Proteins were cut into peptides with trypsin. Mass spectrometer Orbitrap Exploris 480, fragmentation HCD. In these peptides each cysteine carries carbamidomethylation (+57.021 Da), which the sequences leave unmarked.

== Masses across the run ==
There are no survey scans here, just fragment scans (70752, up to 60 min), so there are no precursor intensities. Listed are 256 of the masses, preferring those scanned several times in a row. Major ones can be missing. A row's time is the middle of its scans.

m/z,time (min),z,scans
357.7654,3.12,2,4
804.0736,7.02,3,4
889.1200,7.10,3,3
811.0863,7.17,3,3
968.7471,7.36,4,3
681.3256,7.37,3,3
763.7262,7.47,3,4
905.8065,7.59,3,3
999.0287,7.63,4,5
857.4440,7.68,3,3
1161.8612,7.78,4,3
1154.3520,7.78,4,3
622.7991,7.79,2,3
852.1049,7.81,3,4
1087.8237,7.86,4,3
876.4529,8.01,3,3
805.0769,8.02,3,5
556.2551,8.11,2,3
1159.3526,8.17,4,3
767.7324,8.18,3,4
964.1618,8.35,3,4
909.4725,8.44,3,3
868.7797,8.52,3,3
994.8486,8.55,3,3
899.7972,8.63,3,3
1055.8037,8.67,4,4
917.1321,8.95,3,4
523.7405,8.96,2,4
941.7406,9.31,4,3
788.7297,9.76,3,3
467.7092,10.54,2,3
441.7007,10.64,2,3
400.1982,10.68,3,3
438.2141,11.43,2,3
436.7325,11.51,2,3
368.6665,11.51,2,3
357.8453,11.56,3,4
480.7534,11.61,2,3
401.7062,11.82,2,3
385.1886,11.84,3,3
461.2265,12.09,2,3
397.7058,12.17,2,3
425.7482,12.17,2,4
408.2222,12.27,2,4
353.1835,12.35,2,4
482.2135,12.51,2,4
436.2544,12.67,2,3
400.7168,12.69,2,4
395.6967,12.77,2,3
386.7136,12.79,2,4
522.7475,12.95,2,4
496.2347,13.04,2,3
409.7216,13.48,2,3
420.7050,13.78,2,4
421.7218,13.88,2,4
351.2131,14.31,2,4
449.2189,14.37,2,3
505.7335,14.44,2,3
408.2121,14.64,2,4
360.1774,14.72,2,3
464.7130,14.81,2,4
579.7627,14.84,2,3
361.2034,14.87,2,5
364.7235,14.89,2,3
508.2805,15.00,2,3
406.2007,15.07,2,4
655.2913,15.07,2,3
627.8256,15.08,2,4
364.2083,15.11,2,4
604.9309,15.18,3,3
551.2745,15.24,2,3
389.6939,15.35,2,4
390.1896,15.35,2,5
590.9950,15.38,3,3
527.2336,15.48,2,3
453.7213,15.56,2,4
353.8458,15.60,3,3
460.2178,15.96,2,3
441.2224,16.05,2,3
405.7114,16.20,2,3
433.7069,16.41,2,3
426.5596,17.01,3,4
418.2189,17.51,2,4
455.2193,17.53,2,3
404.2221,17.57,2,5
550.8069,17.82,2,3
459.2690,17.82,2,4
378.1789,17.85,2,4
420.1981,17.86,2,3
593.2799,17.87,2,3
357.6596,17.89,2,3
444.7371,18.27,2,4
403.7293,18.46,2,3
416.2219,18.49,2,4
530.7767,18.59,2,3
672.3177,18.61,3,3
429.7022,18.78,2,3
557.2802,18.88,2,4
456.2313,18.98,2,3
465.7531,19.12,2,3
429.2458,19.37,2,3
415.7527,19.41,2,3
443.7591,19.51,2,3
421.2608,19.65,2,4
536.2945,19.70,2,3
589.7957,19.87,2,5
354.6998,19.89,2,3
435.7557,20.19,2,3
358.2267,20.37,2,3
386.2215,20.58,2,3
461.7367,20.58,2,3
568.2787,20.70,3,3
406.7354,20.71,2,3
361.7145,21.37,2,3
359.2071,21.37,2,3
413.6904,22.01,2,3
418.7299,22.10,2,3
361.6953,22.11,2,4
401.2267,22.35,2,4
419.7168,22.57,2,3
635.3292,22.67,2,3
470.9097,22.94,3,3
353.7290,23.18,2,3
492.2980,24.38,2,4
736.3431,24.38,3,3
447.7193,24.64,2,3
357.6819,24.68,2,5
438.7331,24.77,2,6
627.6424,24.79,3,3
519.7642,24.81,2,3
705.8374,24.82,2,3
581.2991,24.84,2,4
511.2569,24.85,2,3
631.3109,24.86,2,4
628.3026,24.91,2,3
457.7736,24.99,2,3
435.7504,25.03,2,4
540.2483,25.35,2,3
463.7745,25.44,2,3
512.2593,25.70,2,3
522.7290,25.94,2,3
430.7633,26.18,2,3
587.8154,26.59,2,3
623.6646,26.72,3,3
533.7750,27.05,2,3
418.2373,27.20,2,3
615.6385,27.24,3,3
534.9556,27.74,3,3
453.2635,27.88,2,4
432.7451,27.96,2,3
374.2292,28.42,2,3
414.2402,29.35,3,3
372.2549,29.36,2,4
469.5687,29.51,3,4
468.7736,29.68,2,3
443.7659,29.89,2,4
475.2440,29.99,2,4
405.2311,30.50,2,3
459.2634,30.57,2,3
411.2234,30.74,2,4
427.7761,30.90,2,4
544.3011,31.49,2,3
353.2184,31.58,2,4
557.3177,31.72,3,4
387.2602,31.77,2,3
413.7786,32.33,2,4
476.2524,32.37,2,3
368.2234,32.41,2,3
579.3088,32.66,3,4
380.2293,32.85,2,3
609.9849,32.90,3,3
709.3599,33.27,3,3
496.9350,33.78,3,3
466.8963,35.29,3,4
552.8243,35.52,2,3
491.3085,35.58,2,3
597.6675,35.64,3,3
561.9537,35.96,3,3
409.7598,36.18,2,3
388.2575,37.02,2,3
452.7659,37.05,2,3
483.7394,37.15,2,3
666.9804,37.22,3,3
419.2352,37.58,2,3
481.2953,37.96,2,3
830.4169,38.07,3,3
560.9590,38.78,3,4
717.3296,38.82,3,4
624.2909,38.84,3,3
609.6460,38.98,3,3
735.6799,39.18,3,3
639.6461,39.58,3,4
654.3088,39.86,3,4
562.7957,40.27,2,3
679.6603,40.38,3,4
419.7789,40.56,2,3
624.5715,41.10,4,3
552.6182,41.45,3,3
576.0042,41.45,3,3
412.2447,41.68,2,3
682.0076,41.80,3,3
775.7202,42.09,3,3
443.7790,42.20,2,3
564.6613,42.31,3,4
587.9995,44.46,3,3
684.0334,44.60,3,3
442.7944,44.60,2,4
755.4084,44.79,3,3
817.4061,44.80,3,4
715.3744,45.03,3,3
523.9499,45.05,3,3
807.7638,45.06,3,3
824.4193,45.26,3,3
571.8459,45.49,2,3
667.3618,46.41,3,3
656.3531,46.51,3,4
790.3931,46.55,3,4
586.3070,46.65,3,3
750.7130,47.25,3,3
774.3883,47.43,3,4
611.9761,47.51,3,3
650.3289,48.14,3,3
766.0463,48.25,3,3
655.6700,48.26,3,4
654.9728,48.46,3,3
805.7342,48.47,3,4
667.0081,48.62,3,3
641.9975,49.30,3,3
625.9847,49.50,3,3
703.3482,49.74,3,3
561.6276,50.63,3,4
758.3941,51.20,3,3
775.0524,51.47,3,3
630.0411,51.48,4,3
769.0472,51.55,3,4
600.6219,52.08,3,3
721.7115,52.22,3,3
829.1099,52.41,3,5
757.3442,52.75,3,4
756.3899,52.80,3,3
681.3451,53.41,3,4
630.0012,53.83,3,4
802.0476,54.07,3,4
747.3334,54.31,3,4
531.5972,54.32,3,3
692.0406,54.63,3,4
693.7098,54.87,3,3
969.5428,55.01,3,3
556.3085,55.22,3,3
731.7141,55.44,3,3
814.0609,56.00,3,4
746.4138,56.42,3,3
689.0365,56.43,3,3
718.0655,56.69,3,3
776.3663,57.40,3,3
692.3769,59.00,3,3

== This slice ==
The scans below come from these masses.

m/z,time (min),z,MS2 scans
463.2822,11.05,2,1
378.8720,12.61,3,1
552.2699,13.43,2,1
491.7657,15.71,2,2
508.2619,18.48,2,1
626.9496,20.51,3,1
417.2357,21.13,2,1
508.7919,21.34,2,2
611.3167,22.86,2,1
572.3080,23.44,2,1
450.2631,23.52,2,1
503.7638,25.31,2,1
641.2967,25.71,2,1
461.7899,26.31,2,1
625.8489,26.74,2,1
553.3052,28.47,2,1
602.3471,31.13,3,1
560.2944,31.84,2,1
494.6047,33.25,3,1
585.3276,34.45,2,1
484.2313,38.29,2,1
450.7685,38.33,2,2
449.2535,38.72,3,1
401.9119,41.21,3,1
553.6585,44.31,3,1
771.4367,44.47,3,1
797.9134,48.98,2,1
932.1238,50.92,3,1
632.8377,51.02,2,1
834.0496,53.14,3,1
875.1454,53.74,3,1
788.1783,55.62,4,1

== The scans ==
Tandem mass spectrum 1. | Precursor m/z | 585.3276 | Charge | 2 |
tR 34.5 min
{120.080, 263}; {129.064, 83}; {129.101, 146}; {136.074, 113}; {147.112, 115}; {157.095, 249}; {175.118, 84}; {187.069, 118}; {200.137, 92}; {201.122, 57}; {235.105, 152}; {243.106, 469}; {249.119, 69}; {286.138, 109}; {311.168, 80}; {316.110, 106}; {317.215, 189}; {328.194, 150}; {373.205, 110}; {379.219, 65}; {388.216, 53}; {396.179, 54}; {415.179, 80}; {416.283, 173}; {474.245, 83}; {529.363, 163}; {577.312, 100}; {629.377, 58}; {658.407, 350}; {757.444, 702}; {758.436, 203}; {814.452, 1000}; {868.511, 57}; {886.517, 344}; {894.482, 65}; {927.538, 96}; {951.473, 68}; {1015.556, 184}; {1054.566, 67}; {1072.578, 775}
Putative peptide: AGNIGPMLAVAR, fairly confident
Fragment ions: b2 (129.064) | y1 (175.118) | b3 (243.106) | y3-NH3 (328.194) | y7++ (379.219) | b5-NH3 (396.179) | y8 (814.452) | y9 (927.538)

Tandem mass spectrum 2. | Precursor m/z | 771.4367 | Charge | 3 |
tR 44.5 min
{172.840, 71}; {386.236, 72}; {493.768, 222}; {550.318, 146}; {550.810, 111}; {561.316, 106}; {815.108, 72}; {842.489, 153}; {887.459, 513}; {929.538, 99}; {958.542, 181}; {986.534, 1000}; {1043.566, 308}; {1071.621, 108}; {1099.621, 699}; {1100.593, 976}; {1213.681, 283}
Putative peptide: RPVLYSGGGVILGGGSAPLTELAK, fairly confident
Fragment ions: y7++ (386.236) | b10++ (493.768) | b11++ (550.318) | y12++ (550.810) | y5 (561.316) | y8 (842.489) | b9 (887.459) | y9 (929.538) | a10 (958.542) | b10 (986.534) | y11 (1043.566) | a11 (1071.621) | b11 (1099.621) | y12 (1100.593) | y13 (1213.681)

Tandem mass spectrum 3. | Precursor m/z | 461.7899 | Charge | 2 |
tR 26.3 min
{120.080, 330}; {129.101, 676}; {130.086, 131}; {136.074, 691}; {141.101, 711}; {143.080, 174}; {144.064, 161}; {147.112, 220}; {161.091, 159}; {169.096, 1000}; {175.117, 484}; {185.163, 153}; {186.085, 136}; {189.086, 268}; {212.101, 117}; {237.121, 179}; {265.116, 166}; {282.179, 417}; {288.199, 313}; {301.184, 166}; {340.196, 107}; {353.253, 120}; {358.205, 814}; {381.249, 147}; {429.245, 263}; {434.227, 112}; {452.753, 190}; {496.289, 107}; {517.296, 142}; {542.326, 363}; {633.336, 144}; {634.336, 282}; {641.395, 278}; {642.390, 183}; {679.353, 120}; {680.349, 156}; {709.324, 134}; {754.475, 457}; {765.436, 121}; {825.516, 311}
Putative peptide: PALVLAPNK, confident
Fragment ions: y1-H2O (129.101) | y1-NH3 (130.086) | a2 (141.101) | y1 (147.112) | b2 (169.096) | internal-PN (212.101) | b3 (282.179) | y3-H2O (340.196) | a4 (353.253) | y3 (358.205) | b4 (381.249) | y4 (429.245) | y5 (542.326) | y6 (641.395) | y7 (754.475) | y8 (825.516)

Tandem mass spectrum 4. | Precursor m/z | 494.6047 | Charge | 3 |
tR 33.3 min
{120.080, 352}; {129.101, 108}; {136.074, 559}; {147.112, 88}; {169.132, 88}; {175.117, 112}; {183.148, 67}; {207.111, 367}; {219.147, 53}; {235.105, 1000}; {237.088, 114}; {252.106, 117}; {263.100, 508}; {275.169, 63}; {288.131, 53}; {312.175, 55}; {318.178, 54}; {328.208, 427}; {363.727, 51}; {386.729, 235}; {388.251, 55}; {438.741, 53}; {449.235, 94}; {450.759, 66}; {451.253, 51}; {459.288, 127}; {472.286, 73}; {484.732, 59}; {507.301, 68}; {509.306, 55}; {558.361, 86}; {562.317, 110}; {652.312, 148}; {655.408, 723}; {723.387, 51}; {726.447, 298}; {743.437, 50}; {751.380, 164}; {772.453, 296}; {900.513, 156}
Putative peptide: YASFLGAPIIHHR, confident
Fragment ions: Imm-F (120.080) | Imm-Y (136.074) | y1 (175.117) | a2 (207.111) | b2 (235.105) | y2 (312.175) | internal-FLG (318.178) | y6++ (386.729) | y3 (449.235) | y8++ (450.759) | y9++ (507.301) | y4 (562.317) | y6 (772.453) | y8 (900.513)

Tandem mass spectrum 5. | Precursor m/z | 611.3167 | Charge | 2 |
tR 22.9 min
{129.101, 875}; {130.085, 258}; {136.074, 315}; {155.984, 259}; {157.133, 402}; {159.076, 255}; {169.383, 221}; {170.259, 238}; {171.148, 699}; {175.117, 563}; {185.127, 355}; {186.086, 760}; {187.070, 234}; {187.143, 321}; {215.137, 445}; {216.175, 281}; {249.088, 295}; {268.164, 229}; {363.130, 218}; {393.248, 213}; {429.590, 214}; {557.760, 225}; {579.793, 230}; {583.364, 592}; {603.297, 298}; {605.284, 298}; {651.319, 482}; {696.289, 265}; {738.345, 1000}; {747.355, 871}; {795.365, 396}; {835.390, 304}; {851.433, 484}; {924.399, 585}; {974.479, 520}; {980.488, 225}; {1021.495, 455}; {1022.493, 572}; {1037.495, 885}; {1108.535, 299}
Putative peptide: LAGELSYGQQR, confident
Fragment ions: Imm-Y (136.074) | a2 (157.133) | y1 (175.117) | b2 (185.127) | y5 (651.319) | y6 (738.345) | y7 (851.433) | y8 (980.488) | y9 (1037.495) | y10 (1108.535)

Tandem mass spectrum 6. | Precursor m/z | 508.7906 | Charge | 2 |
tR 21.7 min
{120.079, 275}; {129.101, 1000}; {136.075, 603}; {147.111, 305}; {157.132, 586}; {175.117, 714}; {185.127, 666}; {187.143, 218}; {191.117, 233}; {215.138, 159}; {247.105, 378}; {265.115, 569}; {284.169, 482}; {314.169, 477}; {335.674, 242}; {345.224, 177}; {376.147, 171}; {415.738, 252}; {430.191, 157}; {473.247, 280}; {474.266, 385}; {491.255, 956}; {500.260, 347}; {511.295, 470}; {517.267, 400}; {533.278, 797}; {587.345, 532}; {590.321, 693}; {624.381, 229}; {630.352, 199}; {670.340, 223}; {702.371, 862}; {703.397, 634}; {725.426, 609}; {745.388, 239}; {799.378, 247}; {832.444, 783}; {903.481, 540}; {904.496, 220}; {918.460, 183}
Putative peptide: IAELVTQSR, confident
Fragment ions: a2 (157.132) | y1 (175.117) | b2 (185.127) | b3 (314.169) | y4-H2O (473.247) | y4 (491.255) | y5 (590.321) | y6 (703.397) | y7 (832.444) | y8 (903.481)

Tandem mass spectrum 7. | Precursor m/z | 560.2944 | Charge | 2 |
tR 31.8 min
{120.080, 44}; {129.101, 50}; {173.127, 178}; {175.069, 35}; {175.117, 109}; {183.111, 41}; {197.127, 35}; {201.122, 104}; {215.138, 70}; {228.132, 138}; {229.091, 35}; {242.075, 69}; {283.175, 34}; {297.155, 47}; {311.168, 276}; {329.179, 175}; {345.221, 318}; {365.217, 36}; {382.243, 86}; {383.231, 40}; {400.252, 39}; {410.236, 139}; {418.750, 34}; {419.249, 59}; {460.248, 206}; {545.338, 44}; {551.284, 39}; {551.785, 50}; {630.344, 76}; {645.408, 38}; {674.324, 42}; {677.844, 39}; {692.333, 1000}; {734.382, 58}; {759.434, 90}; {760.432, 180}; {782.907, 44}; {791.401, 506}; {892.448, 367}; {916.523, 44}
Putative peptide: GGLTVMTN(deam)GIR, confident
Fragment ions: internal-TV-CO (173.127) | y1 (175.117) | internal-TV-H2O (183.111) | internal-LT-H2O (197.127) | internal-TV (201.122) | internal-LT (215.138) | b3 (228.132) | b4-H2O (311.168) | b4 (329.179) | y3 (345.221) | b5-H2O (410.236) | y4 (460.248) | prec-H2O++ (551.284) | prec-H2O++ 13C (551.785) | y6-H2O (674.324) | y6 (692.333) | y7 (791.401) | y8 (892.448)

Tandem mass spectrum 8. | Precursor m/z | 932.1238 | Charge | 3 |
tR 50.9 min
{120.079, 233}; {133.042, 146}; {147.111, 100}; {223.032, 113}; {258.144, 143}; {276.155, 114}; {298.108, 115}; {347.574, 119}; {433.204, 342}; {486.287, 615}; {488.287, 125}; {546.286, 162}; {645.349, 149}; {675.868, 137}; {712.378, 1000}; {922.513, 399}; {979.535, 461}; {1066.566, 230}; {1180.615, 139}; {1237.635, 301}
Putative peptide: LGFDLVGYGCTTCIGNSGPLPEPIEK, fairly confident
Fragment ions: Imm-F (120.079) | Imm-C(cam) (133.042) | y1 (147.111) | y2-H2O (258.144) | y2 (276.155) | b4 (433.204) | y4 (486.287) | b5 (546.286) | b6 (645.349) | y13++ (675.868) | y6 (712.378) | y8 (922.513) | y9 (979.535) | y10 (1066.566) | y11 (1180.615) | y12 (1237.635)

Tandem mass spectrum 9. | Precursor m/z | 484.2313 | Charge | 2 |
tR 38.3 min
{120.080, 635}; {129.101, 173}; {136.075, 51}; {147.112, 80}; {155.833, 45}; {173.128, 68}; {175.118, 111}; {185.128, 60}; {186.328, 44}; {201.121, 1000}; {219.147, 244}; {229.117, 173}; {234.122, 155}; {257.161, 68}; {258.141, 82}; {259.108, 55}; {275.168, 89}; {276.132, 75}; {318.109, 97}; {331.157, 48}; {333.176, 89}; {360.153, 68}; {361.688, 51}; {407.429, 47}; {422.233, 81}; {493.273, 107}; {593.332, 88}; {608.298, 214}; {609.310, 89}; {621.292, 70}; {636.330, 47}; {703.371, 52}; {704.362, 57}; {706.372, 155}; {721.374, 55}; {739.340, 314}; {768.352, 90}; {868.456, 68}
Putative peptide: DLMDAFQK, fairly confident
Fragment ions: Imm-F (120.080) | y1-H2O (129.101) | y1 (147.112) | a2 (201.121) | b2 (229.117) | y2-NH3 (258.141) | y2 (275.168) | internal-FQ (276.132) | internal-MDA (318.109) | b3 (360.153) | y3 (422.233) | y4 (493.273) | y5 (608.298) | y6 (739.340)

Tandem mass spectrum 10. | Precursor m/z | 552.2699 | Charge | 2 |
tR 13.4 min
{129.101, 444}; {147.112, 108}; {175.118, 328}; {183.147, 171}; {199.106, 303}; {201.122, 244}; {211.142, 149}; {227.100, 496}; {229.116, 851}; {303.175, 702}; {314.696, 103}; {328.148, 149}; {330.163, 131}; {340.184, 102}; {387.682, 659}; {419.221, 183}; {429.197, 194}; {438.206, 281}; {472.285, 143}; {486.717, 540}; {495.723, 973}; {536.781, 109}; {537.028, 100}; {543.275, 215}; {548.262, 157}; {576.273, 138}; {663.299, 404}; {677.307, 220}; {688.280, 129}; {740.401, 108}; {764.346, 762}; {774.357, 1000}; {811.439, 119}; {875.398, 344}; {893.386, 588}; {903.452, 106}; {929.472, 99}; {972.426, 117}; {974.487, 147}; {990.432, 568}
Putative peptide: IDTPEESQGK, fairly confident
Fragment ions: y1-H2O (129.101) | y1 (147.112) | internal-TP (199.106) | a2 (201.122) | internal-PE (227.100) | b2 (229.116) | internal-TPE (328.148) | b3 (330.163) | y7++ (387.682) | y4 (419.221) | y8-H2O++ (429.197) | y8++ (438.206) | y9-H2O++ (486.717) | y9++ (495.723) | y5 (548.262) | y6 (677.307) | y7 (774.357) | y8 (875.398) | y9-H2O (972.426) | y9 (990.432)

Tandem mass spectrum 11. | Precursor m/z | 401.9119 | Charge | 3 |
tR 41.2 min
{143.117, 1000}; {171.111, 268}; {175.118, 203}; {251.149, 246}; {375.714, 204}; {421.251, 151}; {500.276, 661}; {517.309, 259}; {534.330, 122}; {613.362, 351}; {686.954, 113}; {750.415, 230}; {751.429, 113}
Putative peptide: AVGLLHLPLDR, confident
Fragment ions: a2 (143.117) | b2 (171.111) | y1 (175.118) | internal-LH (251.149) | y6++ (375.714) | internal-GLLH (421.251) | y4 (500.276) | y9++ (517.309) | y5 (613.362) | y6 (750.415)

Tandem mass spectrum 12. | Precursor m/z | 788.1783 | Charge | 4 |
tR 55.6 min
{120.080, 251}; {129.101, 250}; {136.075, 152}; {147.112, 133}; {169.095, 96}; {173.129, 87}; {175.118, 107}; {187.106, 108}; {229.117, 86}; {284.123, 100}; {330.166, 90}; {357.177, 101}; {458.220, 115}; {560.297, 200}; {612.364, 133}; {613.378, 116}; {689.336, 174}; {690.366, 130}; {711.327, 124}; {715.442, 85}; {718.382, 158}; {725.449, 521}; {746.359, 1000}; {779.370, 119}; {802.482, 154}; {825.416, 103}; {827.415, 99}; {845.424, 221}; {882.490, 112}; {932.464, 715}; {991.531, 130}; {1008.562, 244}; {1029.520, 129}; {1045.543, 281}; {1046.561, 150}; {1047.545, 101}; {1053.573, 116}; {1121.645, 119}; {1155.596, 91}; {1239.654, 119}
Putative peptide: LKVE(me)QIPADIGQEITLDQVLSVGEGDQLK, doubtful; LK(me)VEQIPADIGQEITLDQVLSVGEGDQLK, doubtful
Fragment ions for the leading candidate: y1-H2O (129.101) | y1 (147.112) | internal-PA (169.095) | internal-SV (187.106) | internal-DI (229.117) | internal-PAD (284.123) | y9-NH3++ (458.220) | y5 (560.297) | b5 (612.364) | y6 (689.336) | b13++ (718.382) | b6 (725.449) | y7 (746.359) | y8-H2O (827.415) | y8 (845.424) | y9 (932.464) | b9-NH3 (991.531) | b9 (1008.562) | y10 (1045.543) | b10 (1121.645) | y22-H2O++ (1155.596)

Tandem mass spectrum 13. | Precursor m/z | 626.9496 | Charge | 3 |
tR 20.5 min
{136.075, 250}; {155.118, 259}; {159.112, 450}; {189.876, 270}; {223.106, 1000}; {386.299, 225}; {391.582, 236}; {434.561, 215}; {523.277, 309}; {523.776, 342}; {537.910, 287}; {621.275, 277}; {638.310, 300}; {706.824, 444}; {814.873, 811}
Putative peptide: SYSEHDDERVNFPQR, fairly confident
Fragment ions: Imm-Y (136.075) | a2 (223.106) | y8++ (523.277) | y8++ 13C (523.776) | prec-NH3+++ (621.275) | y10++ (638.310) | y11++ (706.824) | y13++ (814.873)

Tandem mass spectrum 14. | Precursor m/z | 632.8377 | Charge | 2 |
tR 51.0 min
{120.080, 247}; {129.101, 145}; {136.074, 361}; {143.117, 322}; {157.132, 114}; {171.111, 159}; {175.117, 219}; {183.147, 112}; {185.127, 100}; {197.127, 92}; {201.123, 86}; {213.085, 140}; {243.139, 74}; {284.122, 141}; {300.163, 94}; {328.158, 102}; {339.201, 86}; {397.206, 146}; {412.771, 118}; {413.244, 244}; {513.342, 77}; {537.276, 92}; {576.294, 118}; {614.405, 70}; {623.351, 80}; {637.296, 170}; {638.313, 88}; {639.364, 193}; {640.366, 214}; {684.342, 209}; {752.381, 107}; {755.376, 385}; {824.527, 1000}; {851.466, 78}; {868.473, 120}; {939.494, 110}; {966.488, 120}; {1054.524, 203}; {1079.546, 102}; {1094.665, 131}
Putative peptide: LPDALAFFGGTR, confident
Fragment ions: Imm-F (120.080) | y1 (175.117) | a2 (183.147) | internal-PDA (284.122) | b4 (397.206) | y5 (537.276) | y11++ (576.294) | y6 (684.342) | y7 (755.376) | y8 (868.473) | y9 (939.494) | y10 (1054.524)

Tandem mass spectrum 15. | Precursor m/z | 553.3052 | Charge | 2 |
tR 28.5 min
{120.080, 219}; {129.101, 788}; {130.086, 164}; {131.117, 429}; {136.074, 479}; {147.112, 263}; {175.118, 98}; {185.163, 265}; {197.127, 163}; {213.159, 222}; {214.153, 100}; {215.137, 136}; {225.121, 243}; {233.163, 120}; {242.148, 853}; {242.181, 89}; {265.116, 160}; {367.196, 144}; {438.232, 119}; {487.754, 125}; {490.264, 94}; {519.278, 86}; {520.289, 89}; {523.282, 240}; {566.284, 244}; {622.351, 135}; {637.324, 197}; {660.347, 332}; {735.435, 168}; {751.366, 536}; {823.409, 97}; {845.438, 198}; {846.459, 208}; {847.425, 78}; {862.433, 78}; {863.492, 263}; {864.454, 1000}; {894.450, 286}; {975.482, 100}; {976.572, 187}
Putative peptide: LQINAGAGSFK, confident
Fragment ions: Imm-F (120.080) | y1-H2O (129.101) | y1-NH3 (130.086) | y1 (147.112) | a2 (214.153) | b2-NH3 (225.121) | b2 (242.148) | y4 (438.232) | y10-H2O++ (487.754) | b5-NH3 (523.282) | y6 (566.284) | y7 (637.324) | y8 (751.366) | y9-NH3 (847.425) | y9 (864.454) | y10-NH3 (975.482)
Apparently also in the isolation window: KLQLVGVGYK (2+), giving y3 (367.196) | y6 (622.351) | y7 (735.435) | y8 (863.492) | y9 (976.572)

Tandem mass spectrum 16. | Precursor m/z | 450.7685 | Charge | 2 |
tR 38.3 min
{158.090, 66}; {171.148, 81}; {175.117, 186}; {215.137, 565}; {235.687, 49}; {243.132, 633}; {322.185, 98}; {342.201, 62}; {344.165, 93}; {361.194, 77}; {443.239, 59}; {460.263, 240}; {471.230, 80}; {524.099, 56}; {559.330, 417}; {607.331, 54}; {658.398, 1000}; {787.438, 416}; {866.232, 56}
Putative peptide: LEVVVWR, confident
Fragment ions: y1-NH3 (158.090) | y1 (175.117) | a2 (215.137) | b2 (243.132) | b3 (342.201) | y2-NH3 (344.165) | y2 (361.194) | y3-NH3 (443.239) | y3 (460.263) | y4 (559.330) | y5 (658.398) | y6 (787.438)

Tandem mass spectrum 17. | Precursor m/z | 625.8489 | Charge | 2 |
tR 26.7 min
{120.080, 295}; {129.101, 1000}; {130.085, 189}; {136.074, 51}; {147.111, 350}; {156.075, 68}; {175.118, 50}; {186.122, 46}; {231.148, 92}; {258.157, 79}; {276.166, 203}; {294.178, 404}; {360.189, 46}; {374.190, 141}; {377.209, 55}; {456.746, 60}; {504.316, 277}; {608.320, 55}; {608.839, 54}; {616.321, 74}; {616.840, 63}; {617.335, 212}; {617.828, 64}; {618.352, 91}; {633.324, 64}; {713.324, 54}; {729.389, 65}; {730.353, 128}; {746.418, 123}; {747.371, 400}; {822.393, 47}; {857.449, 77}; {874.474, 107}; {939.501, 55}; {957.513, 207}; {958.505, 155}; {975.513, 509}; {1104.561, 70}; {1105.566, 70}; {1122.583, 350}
Putative peptide: KFTQQNPLFK, confident
Fragment ions: Imm-F (120.080) | y1-H2O (129.101) | y1-NH3 (130.085) | y1 (147.111) | b2-H2O (258.157) | b2 (276.166) | y2 (294.178) | b3-NH3 (360.189) | b6++ (374.190) | b3 (377.209) | y4 (504.316) | b5-NH3 (616.321) | prec-H2O++ (616.840) | prec-NH3++ (617.335) | y5 (618.352) | b5 (633.324) | y6-NH3 (729.389) | b6-NH3 (730.353) | y6 (746.418) | b6 (747.371) | y7-NH3 (857.449) | y7 (874.474) | b8-H2O (939.501) | b8 (957.513) | y8-NH3 (958.505) | y8 (975.513) | b9 (1104.561) | y9-NH3 (1105.566) | y9 (1122.583)

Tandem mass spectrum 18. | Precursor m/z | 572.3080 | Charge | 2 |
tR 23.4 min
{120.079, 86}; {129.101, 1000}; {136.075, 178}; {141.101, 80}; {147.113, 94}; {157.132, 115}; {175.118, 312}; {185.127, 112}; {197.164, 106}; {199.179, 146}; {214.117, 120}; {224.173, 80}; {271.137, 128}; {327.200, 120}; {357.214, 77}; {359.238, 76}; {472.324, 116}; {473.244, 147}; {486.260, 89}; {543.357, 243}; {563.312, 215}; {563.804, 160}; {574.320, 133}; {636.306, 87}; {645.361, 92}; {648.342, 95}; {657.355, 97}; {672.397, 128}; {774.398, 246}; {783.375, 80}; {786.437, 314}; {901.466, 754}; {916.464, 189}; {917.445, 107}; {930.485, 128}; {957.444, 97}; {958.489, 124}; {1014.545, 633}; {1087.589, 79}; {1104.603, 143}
Putative peptide: VNGVEATLGQR, confident
Fragment ions: y1 (175.118) | b2 (214.117) | b3 (271.137) | y5 (574.320) | y6 (645.361) | y7 (774.398) | y9 (930.485)
Apparently also in the isolation window: KLDNEALLAR (2+), giving y3 (359.238) | y5 (543.357) | y6 (672.397) | y7 (786.437) | y8 (901.466) | y9 (1014.545)

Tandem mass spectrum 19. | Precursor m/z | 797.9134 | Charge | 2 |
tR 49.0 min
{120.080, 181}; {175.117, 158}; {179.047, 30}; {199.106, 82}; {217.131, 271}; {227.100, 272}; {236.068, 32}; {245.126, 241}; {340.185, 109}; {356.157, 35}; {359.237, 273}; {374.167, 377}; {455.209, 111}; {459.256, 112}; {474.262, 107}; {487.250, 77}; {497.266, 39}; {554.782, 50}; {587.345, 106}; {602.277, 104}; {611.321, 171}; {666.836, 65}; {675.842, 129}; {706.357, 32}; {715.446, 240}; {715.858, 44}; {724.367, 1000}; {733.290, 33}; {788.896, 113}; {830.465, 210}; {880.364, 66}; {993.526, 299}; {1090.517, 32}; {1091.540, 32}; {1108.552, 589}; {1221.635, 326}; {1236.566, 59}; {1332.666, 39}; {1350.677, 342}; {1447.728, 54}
Putative peptide: FPEIDYDKIDALR, confident
Fragment ions: Imm-F (120.080) | y1 (175.117) | internal-PE-CO (199.106) | a2 (217.131) | internal-PE (227.100) | b2 (245.126) | internal-PEI (340.185) | b3-H2O (356.157) | y3 (359.237) | b3 (374.167) | internal-PEID (455.209) | a4 (459.256) | y4 (474.262) | b4 (487.250) | y8++ (497.266) | y9++ (554.782) | y5 (587.345) | b5 (602.277) | y10++ (611.321) | y11-H2O++ (666.836) | y11++ (675.842) | y6 (715.446) | y12-NH3++ (715.858) | y12++ (724.367) | prec-H2O++ (788.896) | y7 (830.465) | b7 (880.364) | y8 (993.526) | y9 (1108.552) | y10 (1221.635) | b10 (1236.566) | y11-H2O (1332.666) | y11 (1350.677) | y12 (1447.728)

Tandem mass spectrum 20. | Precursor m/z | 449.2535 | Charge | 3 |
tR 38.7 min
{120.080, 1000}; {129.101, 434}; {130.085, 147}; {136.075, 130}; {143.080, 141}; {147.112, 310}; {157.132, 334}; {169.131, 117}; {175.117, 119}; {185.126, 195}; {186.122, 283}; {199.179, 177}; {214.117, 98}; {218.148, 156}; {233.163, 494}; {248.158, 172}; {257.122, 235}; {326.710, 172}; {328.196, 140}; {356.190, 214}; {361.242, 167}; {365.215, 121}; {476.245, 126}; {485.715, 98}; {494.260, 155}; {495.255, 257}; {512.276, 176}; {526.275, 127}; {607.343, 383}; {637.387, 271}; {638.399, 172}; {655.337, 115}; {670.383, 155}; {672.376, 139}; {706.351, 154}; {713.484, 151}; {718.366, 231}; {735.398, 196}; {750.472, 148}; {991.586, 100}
Putative peptide: AANVVGVQIEFAK, confident
Fragment ions: Imm-F (120.080) | y1-H2O (129.101) | y1-NH3 (130.085) | b2 (143.080) | y1 (147.112) | internal-NV-CO (186.122) | internal-NV (214.117) | y2 (218.148) | b3 (257.122) | a4 (328.196) | b4 (356.190) | y3 (365.215) | y4-H2O (476.245) | y4 (494.260) | b6-NH3 (495.255) | b6 (512.276) | y5 (607.343) | y6-NH3 (718.366) | y6 (735.398)

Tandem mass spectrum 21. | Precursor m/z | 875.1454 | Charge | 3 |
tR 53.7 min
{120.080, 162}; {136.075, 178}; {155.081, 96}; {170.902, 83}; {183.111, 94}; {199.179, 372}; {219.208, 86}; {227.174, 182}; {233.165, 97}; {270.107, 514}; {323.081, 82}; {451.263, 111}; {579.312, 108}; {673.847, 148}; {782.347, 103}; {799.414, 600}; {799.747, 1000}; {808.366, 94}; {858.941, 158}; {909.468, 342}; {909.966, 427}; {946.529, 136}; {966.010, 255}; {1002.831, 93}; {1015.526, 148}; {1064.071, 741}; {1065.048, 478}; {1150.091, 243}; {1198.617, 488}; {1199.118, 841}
Putative peptide: ILPGDPVLTLAGEERDPAVLDYLR as its M+1 isotope, fairly confident
Fragment ions: Imm-Y (136.075) | a2 (199.179) | b2 (227.174) | internal-PGD (270.107) | y3 (451.263) | internal-PGDPVL (579.312) | y11++ (673.847) | y22+++ (799.414) | y22+++ 13C (799.747) | y15++ (858.941) | y16++ (909.468) | y16++ 13C (909.966) | y8 (946.529) | y17++ (966.010) | y19++ (1064.071) | y21++ (1150.091) | y22++ (1198.617) | y22++ 13C (1199.118)

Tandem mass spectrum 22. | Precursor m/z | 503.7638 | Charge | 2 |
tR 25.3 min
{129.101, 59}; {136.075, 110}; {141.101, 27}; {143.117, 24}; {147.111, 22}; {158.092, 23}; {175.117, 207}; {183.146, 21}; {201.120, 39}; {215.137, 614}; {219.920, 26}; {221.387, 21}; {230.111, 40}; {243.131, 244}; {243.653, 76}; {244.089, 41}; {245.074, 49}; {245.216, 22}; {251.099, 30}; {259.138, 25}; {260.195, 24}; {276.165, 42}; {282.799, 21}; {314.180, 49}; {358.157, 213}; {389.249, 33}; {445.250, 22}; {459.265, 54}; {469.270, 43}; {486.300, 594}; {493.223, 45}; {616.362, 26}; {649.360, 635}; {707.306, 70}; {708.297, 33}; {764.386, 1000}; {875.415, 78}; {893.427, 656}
Putative peptide: IEDYPLTR, confident
Fragment ions: Imm-Y (136.075) | y1-NH3 (158.092) | y1 (175.117) | a2 (215.137) | b2 (243.131) | y4++ (243.653) | internal-ED (245.074) | y2-NH3 (259.138) | y2 (276.165) | b3 (358.157) | y3 (389.249) | y4-NH3 (469.270) | y4 (486.300) | y5 (649.360) | y6 (764.386) | y7-H2O (875.415) | y7 (893.427)

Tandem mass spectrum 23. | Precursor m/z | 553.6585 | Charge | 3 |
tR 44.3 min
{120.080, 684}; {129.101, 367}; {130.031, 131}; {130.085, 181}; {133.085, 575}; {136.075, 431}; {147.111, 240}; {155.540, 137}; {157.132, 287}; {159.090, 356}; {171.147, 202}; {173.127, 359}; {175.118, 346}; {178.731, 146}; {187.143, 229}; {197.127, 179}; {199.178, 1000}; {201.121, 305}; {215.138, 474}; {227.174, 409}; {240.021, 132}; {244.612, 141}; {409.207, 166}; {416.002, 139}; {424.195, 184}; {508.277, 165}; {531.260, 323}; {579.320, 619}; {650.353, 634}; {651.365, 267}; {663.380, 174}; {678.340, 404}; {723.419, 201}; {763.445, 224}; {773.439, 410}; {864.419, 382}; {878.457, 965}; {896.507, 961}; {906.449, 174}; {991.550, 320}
Putative peptide: LTSRPILDIALQYR, confident
Fragment ions: Imm-Y (136.075) | y1 (175.118) | a2 (187.143) | b2-H2O (197.127) | internal-IL-CO (199.178) | b2 (215.138) | internal-IL (227.174) | y4 (579.320) | y5 (650.353) | b6-NH3 (651.365) | y6 (763.445) | y13++ (773.439) | y7 (878.457) | b8 (896.507) | y8 (991.550)

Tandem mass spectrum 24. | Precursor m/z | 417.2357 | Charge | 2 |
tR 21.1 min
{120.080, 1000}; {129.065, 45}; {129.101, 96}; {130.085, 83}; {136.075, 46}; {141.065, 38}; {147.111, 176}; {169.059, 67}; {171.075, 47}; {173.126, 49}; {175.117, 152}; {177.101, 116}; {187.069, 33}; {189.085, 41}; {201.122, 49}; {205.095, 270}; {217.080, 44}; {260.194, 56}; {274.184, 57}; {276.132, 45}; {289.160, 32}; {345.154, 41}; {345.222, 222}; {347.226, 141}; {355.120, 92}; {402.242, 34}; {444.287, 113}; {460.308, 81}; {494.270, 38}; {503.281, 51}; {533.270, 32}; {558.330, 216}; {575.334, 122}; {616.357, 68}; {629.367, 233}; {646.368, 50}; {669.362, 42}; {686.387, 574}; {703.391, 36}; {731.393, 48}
Putative peptide: FGANVAVR, confident
Fragment ions: Imm-F (120.080) | internal-GA (129.065) | y1 (175.117) | a2 (177.101) | b2 (205.095) | y2 (274.184) | b3 (276.132) | y3 (345.222) | y4 (444.287) | y5 (558.330) | y6 (629.367) | y7-NH3 (669.362) | y7 (686.387)

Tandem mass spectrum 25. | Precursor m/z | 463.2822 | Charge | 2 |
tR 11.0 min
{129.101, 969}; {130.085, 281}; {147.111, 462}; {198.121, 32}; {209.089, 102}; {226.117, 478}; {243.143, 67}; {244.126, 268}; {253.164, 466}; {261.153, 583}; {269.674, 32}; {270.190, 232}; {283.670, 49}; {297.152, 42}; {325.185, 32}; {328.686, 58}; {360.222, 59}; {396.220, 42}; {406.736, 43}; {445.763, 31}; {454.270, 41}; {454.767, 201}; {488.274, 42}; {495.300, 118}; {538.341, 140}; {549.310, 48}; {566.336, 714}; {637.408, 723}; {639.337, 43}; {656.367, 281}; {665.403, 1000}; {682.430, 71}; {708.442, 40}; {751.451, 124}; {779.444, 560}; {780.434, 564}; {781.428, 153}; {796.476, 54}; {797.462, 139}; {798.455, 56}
Putative peptide: LRPAGAVNK, confident
Fragment ions: y1-H2O (129.101) | y1-NH3 (130.085) | y1 (147.111) | internal-PAG (226.117) | y2-H2O (243.143) | y2-NH3 (244.126) | b2-NH3 (253.164) | y2 (261.153) | b2 (270.190) | b6++ (283.670) | internal-PAGA (297.152) | y7++ (328.686) | y3 (360.222) | internal-PAGAV (396.220) | y8++ (406.736) | prec-H2O++ (454.270) | prec-NH3++ (454.767) | y5 (488.274) | b5 (495.300) | a6 (538.341) | b6-NH3 (549.310) | b6 (566.336) | a7 (637.408) | y7-NH3 (639.337) | y7 (656.367) | b7 (665.403) | a8 (751.451) | b8 (779.444)

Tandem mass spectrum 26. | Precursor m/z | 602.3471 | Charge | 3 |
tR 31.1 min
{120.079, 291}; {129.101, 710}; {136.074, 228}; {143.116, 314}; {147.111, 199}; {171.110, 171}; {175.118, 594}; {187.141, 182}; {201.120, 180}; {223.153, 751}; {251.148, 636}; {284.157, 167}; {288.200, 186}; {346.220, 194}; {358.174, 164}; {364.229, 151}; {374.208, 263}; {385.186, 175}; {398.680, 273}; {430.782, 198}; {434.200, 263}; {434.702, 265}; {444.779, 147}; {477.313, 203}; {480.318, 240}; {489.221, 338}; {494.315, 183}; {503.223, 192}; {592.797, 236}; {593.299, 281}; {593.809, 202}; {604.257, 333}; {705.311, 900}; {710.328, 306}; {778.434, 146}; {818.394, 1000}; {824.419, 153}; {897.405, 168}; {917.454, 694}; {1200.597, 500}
Putative peptide: HILLKPSVVLTDDQAR, confident
Fragment ions: y1 (175.118) | a2 (223.153) | b2 (251.148) | internal-PSV (284.157) | b3-H2O (346.220) | b3 (364.229) | y3 (374.208) | b8++ (444.779) | b4 (477.313) | b9++ (494.315) | y5 (604.257) | y6 (705.311) | y7 (818.394) | y8 (917.454) | y11 (1200.597)

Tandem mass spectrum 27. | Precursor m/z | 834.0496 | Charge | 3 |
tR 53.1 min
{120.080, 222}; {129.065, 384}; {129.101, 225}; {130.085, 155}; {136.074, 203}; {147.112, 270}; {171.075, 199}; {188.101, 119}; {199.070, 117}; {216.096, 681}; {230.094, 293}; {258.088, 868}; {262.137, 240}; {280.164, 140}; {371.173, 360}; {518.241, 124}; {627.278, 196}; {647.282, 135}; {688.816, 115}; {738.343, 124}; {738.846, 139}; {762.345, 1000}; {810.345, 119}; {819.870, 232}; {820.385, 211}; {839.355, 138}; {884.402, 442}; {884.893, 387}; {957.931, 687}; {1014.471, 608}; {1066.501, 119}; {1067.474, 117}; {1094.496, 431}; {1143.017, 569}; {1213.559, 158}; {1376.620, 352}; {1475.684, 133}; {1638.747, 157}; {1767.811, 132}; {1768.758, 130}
Putative peptide: TNPCLFEYVYFARPDSFMDK, confident
Fragment ions: Imm-F (120.080) | y1-H2O (129.101) | y1-NH3 (130.085) | Imm-Y (136.074) | y1 (147.112) | a2 (188.101) | b2-NH3 (199.070) | b2 (216.096) | internal-PC-CO (230.094) | internal-PC (258.088) | y2 (262.137) | internal-PCL (371.173) | internal-PCLF (518.241) | y5 (627.278) | internal-PCLFE (647.282) | y11++ (688.816) | y12++ (738.343) | y12++ 13C (738.846) | y18+++ (762.345) | internal-PCLFEY (810.345) | y13++ (819.870) | y7 (839.355) | y14++ (884.402) | y15++ (957.931) | y16++ (1014.471) | y9 (1066.501) | y17++ (1094.496) | y18++ (1143.017) | y10 (1213.559) | y11 (1376.620) | y12 (1475.684) | y13 (1638.747) | y14 (1767.811)

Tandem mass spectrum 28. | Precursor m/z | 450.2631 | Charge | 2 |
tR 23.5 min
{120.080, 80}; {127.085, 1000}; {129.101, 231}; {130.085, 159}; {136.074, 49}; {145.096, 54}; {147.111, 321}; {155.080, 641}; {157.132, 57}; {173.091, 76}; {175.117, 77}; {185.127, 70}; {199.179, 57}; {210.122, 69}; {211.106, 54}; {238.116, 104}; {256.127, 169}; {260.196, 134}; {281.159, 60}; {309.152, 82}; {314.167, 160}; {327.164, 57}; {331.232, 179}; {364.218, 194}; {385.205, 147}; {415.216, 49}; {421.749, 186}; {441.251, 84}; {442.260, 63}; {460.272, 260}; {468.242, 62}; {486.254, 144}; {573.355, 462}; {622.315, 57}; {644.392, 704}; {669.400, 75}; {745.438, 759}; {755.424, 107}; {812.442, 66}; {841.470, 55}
Putative peptide: GPTAIEAIK, confident
Fragment ions: a2 (127.085) | y1-H2O (129.101) | y1-NH3 (130.085) | internal-TA-CO (145.096) | y1 (147.111) | b2 (155.080) | internal-AI-CO (157.132) | internal-TA (173.091) | internal-AI (185.127) | b3-H2O (238.116) | b3 (256.127) | y2 (260.196) | b4-H2O (309.152) | internal-AIE (314.167) | b4 (327.164) | y3 (331.232) | y7-H2O++ (364.218) | internal-AIEA (385.205) | internal-TAIE (415.216) | y8++ (421.749) | prec-H2O++ (441.251) | y4-H2O (442.260) | y4 (460.272) | y5 (573.355) | b7-H2O (622.315) | y6 (644.392) | y7 (745.438)

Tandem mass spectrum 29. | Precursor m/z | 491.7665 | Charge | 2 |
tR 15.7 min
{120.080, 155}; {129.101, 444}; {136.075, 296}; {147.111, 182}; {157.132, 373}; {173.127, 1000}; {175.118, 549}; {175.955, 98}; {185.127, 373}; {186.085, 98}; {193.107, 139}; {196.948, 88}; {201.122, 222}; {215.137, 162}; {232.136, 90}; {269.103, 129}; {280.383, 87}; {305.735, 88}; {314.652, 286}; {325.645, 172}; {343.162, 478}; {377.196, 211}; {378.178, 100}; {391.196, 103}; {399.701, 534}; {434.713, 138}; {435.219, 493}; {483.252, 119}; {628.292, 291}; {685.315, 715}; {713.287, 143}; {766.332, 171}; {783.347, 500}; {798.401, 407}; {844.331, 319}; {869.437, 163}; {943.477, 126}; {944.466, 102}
Putative peptide: IAIGHGQMR, fairly confident
Fragment ions: a2 (157.132) | y1 (175.118) | b2 (185.127) | internal-GQ (186.085) | y5++ (314.652) | y6++ (343.162) | y7-NH3++ (391.196) | y7++ (399.701) | y8++ (435.219) | prec-NH3++ (483.252) | y5 (628.292) | y6 (685.315) | y7 (798.401) | y8 (869.437)

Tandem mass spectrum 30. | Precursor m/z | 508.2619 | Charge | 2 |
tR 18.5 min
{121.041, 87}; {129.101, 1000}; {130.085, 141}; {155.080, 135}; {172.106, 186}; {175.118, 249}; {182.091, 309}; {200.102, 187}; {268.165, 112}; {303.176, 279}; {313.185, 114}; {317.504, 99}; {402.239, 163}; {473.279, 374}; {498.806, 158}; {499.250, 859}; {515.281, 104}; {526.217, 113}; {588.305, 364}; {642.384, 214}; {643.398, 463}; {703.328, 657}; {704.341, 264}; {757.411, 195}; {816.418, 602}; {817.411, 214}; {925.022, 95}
Putative peptide: QAIDDAVAGR, confident
Fragment ions: a2 (172.106) | y1 (175.118) | b2-H2O (182.091) | b2 (200.102) | y3 (303.176) | b3 (313.185) | y4 (402.239) | y5 (473.279) | prec-H2O++ (499.250) | y6 (588.305) | y7 (703.328) | y8 (816.418)

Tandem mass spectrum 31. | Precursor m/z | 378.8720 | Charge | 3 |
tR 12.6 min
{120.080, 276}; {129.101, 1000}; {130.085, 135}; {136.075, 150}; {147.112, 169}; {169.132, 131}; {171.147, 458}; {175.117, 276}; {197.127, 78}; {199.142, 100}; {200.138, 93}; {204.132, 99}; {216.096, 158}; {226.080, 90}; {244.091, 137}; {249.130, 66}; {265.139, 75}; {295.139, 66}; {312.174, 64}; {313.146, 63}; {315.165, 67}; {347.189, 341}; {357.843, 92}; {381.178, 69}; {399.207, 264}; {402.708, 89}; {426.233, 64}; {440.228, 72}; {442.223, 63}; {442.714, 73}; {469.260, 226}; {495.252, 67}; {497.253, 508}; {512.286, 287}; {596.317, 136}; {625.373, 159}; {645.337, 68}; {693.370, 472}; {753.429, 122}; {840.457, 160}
Putative peptide: VVNEPVGGAHR, confident
Fragment ions: a2 (171.147) | y1 (175.117) | b2 (199.142) | y5++ (249.130) | y2 (312.174) | y7++ (347.189) | y8-H2O++ (402.708) | y4 (440.228) | b4 (442.223) | y5 (497.253) | y6 (596.317) | y7 (693.370)

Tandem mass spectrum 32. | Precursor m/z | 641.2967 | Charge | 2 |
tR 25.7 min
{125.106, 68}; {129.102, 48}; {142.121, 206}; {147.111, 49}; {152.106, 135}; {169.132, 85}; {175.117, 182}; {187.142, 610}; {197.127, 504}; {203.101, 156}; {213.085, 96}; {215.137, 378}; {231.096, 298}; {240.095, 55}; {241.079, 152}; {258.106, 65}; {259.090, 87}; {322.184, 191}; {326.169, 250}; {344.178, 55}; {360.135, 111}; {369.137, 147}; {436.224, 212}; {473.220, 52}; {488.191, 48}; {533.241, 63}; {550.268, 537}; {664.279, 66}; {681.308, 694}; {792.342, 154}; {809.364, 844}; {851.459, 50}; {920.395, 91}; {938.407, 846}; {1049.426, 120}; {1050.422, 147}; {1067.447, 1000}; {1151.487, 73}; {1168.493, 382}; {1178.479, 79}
Putative peptide: no confident match

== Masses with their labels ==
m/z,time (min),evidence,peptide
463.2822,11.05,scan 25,LRPAGAVNK
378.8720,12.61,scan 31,VVNEPVGGAHR
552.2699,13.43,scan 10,IDTPEESQGK
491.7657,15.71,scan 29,IAIGHGQMR
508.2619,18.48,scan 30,QAIDDAVAGR
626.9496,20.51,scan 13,SYSEHDDERVNFPQR
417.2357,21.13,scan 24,FGANVAVR
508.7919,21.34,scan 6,IAELVTQSR
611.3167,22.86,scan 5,LAGELSYGQQR
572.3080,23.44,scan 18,VNGVEATLGQR
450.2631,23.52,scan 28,GPTAIEAIK
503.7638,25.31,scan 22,IEDYPLTR
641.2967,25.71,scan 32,unassigned
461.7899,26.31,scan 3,PALVLAPNK
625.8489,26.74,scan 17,KFTQQNPLFK
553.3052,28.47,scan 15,LQINAGAGSFK
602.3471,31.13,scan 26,HILLKPSVVLTDDQAR
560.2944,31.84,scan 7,GGLTVMTN(deam)GIR
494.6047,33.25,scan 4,YASFLGAPIIHHR
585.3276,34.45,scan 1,AGNIGPMLAVAR
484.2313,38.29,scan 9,DLMDAFQK
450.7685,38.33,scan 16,LEVVVWR
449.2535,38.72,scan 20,AANVVGVQIEFAK
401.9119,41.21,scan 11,AVGLLHLPLDR
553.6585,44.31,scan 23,LTSRPILDIALQYR
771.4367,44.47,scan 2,RPVLYSGGGVILGGGSAPLTELAK
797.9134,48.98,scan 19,FPEIDYDKIDALR
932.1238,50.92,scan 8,LGFDLVGYGCTTCIGNSGPLPEPIEK
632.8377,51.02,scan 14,LPDALAFFGGTR
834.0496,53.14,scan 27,TNPCLFEYVYFARPDSFMDK
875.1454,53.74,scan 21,ILPGDPVLTLAGEERDPAVLDYLR as its M+1 isotope
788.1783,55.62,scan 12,LKVE(me)QIPADIGQEITLDQVLSVGEGDQLK (only a guess)